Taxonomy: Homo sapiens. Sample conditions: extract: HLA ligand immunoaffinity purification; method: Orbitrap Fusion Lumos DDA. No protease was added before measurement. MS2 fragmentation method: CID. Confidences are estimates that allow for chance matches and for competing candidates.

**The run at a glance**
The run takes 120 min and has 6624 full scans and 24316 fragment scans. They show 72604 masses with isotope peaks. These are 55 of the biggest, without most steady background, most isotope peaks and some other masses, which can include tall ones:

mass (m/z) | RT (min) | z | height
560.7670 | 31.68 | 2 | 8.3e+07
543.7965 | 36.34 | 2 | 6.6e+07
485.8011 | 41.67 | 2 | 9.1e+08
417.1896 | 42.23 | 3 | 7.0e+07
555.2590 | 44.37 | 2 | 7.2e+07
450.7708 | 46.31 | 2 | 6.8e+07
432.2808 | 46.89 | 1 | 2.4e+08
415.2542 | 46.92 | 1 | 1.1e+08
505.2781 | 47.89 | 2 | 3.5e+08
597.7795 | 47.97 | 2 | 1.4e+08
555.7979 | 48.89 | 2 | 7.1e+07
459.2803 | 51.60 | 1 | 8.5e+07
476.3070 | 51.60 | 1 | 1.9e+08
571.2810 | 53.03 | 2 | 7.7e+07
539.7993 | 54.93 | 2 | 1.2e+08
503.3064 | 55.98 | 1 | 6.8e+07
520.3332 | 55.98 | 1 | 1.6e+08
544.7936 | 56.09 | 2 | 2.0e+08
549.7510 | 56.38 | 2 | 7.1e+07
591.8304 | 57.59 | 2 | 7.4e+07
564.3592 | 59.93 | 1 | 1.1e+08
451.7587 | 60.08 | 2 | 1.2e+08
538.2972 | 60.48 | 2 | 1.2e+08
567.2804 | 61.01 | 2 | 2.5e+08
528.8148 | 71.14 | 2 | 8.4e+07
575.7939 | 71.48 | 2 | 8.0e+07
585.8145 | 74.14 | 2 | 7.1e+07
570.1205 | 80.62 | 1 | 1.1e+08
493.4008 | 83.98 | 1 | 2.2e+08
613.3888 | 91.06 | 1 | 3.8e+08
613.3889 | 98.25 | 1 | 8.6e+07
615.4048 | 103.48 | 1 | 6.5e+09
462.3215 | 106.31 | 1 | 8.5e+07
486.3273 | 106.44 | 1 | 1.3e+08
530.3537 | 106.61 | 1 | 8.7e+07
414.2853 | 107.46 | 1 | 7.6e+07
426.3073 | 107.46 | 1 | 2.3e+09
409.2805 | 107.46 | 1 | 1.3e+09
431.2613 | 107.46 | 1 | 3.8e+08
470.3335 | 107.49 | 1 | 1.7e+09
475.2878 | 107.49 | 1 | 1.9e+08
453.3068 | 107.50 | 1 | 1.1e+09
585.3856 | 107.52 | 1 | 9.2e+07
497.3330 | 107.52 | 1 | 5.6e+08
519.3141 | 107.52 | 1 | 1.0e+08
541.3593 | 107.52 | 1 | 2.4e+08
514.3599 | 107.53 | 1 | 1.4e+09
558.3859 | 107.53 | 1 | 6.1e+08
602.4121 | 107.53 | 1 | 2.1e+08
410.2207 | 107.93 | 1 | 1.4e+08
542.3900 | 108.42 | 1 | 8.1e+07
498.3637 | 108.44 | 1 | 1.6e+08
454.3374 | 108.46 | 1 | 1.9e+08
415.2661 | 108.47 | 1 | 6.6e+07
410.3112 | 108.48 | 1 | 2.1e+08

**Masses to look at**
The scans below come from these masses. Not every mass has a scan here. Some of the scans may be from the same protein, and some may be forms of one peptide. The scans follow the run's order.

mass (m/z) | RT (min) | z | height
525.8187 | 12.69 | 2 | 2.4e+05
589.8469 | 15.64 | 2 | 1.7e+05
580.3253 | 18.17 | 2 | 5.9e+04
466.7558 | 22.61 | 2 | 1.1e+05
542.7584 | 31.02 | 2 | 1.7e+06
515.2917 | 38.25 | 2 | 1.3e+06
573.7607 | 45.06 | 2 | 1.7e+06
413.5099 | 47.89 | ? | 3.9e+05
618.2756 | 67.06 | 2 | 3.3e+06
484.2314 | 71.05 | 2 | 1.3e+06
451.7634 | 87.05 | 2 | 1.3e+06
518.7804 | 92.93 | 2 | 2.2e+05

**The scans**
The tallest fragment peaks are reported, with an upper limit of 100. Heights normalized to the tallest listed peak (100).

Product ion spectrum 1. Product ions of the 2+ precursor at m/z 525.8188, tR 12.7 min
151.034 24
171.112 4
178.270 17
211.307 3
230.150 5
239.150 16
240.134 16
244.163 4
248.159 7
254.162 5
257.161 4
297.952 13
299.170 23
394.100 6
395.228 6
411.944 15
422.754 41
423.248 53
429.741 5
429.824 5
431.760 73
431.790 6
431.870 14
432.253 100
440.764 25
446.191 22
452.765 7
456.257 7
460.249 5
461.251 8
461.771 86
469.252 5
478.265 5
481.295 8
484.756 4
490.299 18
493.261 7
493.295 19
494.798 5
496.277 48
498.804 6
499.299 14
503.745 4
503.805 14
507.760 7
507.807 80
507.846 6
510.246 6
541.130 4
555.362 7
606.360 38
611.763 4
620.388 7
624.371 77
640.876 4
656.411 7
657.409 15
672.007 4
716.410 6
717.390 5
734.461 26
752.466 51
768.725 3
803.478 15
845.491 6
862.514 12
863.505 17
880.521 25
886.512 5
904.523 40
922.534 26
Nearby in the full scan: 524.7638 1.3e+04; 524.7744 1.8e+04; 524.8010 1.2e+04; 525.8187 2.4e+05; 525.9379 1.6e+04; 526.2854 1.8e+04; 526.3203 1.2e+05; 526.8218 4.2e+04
Fragment annotation:
248.159	y2 +TK
395.228	y3 +F
496.277	y4 +T
624.371	y5 +K
752.466	y6 +K
880.521	y7 +Q
440.764	y7 2+
490.299	y8 2+ +V
171.112	b2 +AV
299.170	b3 +Q
555.362	b5 +KK
656.411	b6 +T
803.478	b7 +F
904.523	b8 +T
452.765	b8 2+
230.150	y2-H2O
478.265	y4-H2O
606.360	y5-H2O
734.461	y6-H2O
862.514	y7-H2O
863.505	y7-NH3
431.760	y7-H2O 2+
432.253	y7-NH3 2+
481.295	y8-H2O 2+
886.512	b8-H2O
257.161	QK internal
Rank 1: AVQKKTFTK (0.99)
From: Spectrin beta chain, non-erythrocytic 1 (SPTBN1, Q01082) (or a close relative)

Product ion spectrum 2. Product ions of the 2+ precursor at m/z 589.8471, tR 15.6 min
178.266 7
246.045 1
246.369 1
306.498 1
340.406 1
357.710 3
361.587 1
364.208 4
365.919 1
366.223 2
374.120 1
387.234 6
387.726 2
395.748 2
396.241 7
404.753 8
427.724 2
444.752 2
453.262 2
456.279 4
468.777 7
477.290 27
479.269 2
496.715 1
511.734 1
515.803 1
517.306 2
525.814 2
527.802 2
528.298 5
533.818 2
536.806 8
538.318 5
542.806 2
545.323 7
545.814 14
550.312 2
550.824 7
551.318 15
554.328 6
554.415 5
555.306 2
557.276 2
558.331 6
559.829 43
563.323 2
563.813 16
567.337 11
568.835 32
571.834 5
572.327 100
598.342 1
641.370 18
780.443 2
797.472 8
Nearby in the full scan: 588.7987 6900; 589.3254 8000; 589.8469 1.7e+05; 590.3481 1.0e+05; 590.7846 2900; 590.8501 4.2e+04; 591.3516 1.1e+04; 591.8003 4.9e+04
Fragment annotation: none
Rank 1: no reliable match

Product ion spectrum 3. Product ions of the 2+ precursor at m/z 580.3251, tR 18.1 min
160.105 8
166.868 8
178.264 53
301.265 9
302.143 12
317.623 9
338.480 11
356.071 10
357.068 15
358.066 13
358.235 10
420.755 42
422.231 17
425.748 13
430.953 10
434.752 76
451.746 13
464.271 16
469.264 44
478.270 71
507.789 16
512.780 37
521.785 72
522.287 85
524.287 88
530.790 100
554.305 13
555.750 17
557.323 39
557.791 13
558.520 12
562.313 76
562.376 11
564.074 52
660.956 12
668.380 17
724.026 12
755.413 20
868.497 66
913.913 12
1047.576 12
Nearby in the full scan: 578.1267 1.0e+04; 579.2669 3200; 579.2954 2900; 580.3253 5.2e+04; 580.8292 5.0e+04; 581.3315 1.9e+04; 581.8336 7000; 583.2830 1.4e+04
Fragment annotation: none
Rank 1: unassigned

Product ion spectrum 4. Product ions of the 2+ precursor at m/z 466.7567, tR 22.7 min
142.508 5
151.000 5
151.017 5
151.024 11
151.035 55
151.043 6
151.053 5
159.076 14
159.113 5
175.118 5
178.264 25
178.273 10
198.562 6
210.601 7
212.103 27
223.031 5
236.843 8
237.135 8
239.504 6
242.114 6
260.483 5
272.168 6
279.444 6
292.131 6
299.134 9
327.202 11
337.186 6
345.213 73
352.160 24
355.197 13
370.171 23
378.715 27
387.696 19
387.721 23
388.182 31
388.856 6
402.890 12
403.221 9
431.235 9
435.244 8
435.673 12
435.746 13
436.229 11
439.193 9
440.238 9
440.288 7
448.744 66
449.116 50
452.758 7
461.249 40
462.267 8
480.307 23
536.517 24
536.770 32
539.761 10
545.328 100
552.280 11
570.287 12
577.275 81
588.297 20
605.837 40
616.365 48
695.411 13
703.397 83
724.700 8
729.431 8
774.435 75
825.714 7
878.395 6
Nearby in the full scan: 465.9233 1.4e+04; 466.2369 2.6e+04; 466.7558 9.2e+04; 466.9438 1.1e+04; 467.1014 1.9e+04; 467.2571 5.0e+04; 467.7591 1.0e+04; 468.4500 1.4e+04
Fragment annotation:
345.213	y3 +PTK
545.328	y5 +SL
616.365	y6 +A
703.397	y7 +S
774.435	y8 +A
387.721	y8 2+
431.235	y9 2+ +S
159.076	b2 +AS
388.182	b5 +ASA
588.297	b7 +SL
327.202	y3-H2O
440.288	y4-H2O
378.715	y8-H2O 2+
212.103	b3-H2O
299.134	b4-H2O
370.171	b5-H2O
570.287	b7-H2O
Rank 1: ASASASLPTK (0.98)
From: Forkhead box protein K2 (FOXK2, Q01167)

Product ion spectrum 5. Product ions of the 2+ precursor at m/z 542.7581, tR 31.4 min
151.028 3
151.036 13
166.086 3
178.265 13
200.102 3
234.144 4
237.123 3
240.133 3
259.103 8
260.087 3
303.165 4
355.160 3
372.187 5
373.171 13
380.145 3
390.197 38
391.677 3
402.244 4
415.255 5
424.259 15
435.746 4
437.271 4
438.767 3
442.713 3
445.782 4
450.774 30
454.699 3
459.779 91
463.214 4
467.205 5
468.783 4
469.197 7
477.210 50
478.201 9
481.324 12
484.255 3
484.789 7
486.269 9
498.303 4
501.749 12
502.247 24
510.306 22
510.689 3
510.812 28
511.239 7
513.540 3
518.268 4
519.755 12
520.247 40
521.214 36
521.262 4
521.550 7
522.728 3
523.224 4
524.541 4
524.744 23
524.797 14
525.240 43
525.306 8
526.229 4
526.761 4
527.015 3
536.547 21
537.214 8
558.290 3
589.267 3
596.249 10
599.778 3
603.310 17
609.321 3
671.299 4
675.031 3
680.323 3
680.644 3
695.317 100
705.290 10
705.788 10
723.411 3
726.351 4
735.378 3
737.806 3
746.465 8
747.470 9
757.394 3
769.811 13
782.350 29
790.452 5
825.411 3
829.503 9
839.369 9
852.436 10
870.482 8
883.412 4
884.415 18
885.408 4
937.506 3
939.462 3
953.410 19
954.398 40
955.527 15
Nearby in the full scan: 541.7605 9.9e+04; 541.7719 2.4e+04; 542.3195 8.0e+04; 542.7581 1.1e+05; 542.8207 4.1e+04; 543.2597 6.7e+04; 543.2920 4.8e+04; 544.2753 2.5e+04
Fragment annotation:
303.165	y3 +GNL
390.197	y4 +S
467.205	b3 +RYM[+15.9949]
596.249	b4 +E
695.317	b5 +V
782.350	b6 +S
391.677	b6 2+
839.369	b7 +G
953.410	b8 +N
477.210	b8 2+
372.187	y4-H2O
373.171	y4-NH3
259.103	SGN internal
Rank 1: RYM[+15.9949]EVSGNL (0.99)
From: Splicing factor 3A subunit 3 (SF3A3, Q12874)

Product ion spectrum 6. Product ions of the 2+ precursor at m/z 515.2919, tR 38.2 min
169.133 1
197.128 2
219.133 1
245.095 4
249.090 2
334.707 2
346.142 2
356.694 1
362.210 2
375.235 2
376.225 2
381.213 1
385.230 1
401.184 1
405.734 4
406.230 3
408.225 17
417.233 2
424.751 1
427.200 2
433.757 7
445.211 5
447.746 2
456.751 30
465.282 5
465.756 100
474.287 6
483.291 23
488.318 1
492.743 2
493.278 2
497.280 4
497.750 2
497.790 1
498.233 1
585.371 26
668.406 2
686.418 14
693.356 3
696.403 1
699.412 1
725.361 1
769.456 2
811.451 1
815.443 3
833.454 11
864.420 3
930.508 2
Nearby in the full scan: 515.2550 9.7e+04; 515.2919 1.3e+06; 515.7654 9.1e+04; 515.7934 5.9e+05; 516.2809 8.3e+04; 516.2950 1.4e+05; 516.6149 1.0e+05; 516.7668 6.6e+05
Fragment annotation:
219.133	y2 +TV
375.235	y3 +R
488.318	y4 +L
585.371	y5 +P
686.418	y6 +T
833.454	y7 +M[+15.9949]
417.233	y7 2+
930.508	y8 +P
465.756	y8 2+
197.128	b2 +VP
445.211	b4 +M[+15.9949]T
811.451	b7 +PLR
406.230	b7 2+
456.751	b8 2+ +T
668.406	y6-H2O
334.707	y6-H2O 2+
769.456	y7-CH4SO
815.443	y7-H2O
385.230	y7-CH4SO 2+
408.225	y7-H2O 2+
433.757	y8-CH4SO 2+
381.213	b4-CH4SO
427.200	b4-H2O
447.746	b8-H2O 2+
169.133	a2
483.291	prec-CH4SO 2+
245.095	PM[+15.9949] internal
249.090	M[+15.9949]T internal
346.142	PM[+15.9949]T internal
Rank 1: VPM[+15.9949]TPLRTV (0.99)
From: BRCA2 and CDKN1A-interacting protein (BCCIP, Q9P287)

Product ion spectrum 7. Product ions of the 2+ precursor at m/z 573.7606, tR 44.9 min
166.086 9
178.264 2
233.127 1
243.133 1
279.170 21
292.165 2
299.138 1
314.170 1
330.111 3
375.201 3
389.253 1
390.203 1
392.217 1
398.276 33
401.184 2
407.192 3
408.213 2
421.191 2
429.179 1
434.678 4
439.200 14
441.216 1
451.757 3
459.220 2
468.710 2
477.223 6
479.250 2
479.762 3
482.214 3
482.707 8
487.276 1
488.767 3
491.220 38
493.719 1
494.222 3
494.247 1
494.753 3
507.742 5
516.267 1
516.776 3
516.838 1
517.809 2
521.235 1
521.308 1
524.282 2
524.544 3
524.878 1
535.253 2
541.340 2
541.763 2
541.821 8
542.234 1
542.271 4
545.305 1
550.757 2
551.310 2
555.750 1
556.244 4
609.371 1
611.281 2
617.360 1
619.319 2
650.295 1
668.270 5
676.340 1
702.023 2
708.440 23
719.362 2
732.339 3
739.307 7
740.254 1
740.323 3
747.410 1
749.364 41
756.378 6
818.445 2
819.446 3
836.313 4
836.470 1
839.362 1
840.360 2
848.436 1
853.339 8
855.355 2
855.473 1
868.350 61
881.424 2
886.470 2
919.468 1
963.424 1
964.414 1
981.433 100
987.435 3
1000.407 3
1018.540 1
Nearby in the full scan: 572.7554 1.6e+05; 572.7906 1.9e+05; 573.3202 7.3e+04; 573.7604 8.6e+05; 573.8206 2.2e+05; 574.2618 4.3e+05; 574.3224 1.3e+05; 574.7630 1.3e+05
Fragment annotation:
166.086	y1 +F
279.170	y2 +L
408.213	y3 +E
479.250	y4 +A
740.323	y6 +NM[+15.9949]
855.355	y7 +D
292.165	b2 +KY
407.192	b3 +D
521.235	b4 +N
668.270	b5 +M[+15.9949]
739.307	b6 +A
868.350	b7 +E
434.678	b7 2+
981.433	b8 +L
491.220	b8 2+
390.203	y3-H2O
1000.407	y8-H2O
963.424	b8-H2O
964.414	b8-NH3
482.214	b8-H2O 2+
482.707	b8-NH3 2+
840.360	a7
541.763	prec-CH4SO 2+
243.133	EL internal
314.170	AEL internal
Rank 1: KYDNM[+15.9949]AELF (0.99)
From: Vacuolar protein sorting-associated protein 28 homolog (VPS28, Q9UK41)

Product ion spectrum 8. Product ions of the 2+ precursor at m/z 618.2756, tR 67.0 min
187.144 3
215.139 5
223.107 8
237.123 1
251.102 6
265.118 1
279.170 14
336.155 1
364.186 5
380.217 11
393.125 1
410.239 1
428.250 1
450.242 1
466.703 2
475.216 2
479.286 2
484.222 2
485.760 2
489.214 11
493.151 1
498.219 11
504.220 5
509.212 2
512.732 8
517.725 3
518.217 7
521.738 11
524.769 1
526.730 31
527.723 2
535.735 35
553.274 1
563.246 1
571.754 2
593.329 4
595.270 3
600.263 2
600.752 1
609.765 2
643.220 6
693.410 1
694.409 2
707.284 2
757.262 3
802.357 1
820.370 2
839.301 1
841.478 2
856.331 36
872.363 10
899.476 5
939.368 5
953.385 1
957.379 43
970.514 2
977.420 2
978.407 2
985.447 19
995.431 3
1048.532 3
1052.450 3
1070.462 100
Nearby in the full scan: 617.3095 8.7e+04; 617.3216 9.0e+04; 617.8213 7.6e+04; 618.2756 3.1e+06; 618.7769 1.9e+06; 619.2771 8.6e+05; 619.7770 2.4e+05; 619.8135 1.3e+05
Fragment annotation: none
Rank 1: none found

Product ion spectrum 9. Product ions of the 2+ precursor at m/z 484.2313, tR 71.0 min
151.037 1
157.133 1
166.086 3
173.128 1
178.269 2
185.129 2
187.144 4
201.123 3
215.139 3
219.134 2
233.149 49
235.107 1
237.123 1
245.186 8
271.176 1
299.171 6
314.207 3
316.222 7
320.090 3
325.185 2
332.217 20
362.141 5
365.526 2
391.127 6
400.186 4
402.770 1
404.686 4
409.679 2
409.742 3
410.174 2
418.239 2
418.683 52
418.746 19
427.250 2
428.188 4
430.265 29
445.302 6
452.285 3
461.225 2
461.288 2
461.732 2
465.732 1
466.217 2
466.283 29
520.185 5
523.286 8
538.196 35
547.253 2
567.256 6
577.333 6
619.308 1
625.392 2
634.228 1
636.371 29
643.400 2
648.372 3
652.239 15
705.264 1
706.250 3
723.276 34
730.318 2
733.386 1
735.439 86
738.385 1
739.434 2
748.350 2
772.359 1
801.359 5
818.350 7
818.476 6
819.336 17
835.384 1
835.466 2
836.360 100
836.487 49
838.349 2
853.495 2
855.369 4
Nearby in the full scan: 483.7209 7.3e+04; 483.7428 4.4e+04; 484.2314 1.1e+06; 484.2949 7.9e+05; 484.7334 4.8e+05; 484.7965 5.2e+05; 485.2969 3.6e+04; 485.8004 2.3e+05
Fragment annotation:
245.186	y2 +LI
316.222	y3 +A
430.265	y4 +N
577.333	y5 +F
648.372	y6 +A
320.090	b3 +DGM[+15.9949]
391.127	b4 +A
538.196	b5 +F
652.239	b6 +N
723.276	b7 +A
836.360	b8 +L
520.185	b5-H2O
634.228	b6-H2O
705.264	b7-H2O
706.250	b7-NH3
772.359	b8-CH4SO
818.350	b8-H2O
819.336	b8-NH3
299.171	NAL internal
Rank 1: DGM[+15.9949]AFNALI (0.99)
From: Spectrin beta chain, non-erythrocytic 1 (SPTBN1, Q01082)
Likely co-fragmented peptide: LPNPTLVTI (2+, m/z 484.29): y2 233.149, b3 325.185, y3 332.217, y4 445.302, b5 523.286, b6 636.371, y6 643.400, b7 735.439, b8 836.487

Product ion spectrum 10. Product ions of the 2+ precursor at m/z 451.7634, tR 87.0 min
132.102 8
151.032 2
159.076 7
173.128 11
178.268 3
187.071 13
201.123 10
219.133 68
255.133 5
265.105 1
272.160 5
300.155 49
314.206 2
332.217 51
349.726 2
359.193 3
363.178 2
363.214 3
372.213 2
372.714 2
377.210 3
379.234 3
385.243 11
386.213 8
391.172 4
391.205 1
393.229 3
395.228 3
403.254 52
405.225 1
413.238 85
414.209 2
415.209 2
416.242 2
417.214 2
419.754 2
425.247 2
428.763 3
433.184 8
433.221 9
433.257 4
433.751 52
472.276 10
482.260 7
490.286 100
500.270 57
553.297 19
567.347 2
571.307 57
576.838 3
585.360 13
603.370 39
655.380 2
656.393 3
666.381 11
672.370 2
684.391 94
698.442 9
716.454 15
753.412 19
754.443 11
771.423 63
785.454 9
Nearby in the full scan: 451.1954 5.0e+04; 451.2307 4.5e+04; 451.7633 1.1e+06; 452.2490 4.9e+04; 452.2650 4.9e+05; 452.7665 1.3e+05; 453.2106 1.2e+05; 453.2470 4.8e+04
Fragment annotation:
132.102	y1 +I
219.133	y2 +S
332.217	y3 +L
403.254	y4 +A
490.286	y5 +S
603.370	y6 +L
716.454	y7 +L
187.071	b2 +DA
300.155	b3 +L
413.238	b4 +L
500.270	b5 +S
571.307	b6 +A
684.391	b7 +L
771.423	b8 +S
201.123	y2-H2O
314.206	y3-H2O
385.243	y4-H2O
472.276	y5-H2O
585.360	y6-H2O
698.442	y7-H2O
395.228	b4-H2O
482.260	b5-H2O
553.297	b6-H2O
666.381	b7-H2O
753.412	b8-H2O
159.076	a2
272.160	a3
656.393	a7
359.193	SALS internal
Rank 1: DALLSALSI (0.99)
From: Spectrin beta chain, non-erythrocytic 1 (SPTBN1, Q01082)

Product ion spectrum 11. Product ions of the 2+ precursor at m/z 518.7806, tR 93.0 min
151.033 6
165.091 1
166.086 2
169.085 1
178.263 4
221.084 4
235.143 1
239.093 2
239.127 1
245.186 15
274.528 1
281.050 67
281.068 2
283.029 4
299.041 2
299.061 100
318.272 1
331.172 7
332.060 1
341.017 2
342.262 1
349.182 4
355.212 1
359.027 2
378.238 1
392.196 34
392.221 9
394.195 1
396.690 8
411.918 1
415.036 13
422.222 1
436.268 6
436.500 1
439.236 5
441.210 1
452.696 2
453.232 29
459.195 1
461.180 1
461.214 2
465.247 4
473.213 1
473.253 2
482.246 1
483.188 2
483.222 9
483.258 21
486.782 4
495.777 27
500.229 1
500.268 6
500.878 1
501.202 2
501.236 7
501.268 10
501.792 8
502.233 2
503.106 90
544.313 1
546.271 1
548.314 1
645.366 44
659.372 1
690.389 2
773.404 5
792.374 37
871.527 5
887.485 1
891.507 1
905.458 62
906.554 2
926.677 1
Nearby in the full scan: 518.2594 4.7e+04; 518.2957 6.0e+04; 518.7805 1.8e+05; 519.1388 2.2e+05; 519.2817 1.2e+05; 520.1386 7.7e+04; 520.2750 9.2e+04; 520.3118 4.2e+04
Fragment annotation:
245.186	y2 +LI
392.221	y3 +M[+15.9949]
548.314	y5 +GV
645.366	y6 +P
392.196	b3 +FPF
546.271	b5 +PG
792.374	b7 +VM[+15.9949]
905.458	b8 +L
486.782	prec-CH4SO 2+
Rank 1: FPFPGVM[+15.9949]LI (0.99)
From: Alpha-ketoglutarate-dependent dioxygenase alkB homolog 4 (ALKBH4, Q9NXW9)

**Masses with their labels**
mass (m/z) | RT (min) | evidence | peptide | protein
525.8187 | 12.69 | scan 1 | AVQKKTFTK | SPTBN1 (or a close relative)
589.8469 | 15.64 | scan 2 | no label | -
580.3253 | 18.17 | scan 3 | no label | -
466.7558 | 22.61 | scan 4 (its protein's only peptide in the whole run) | ASASASLPTK | FOXK2 (rests on one peptide)
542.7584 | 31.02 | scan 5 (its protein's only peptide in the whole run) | RYM[+15.9949]EVSGNL | SF3A3 (rests on one peptide)
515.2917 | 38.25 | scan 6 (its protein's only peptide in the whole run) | VPM[+15.9949]TPLRTV | BCCIP (rests on one peptide)
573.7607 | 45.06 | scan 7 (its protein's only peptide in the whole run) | KYDNM[+15.9949]AELF | VPS28 (rests on one peptide)
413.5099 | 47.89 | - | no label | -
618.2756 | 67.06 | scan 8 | no label | -
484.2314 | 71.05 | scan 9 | DGM[+15.9949]AFNALI | SPTBN1
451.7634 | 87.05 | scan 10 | DALLSALSI | SPTBN1
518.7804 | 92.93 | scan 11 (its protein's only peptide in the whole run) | FPFPGVM[+15.9949]LI | ALKBH4 (rests on one peptide)

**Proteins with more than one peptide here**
- Scans 1, 9 and 10: 3 peptides of Spectrin beta chain, non-erythrocytic 1 (SPTBN1, Q01082). These scans cover residues 54-62, 204-212 and 949-957 of its 2364 residues. 1 of the peptides could also come from a close relative.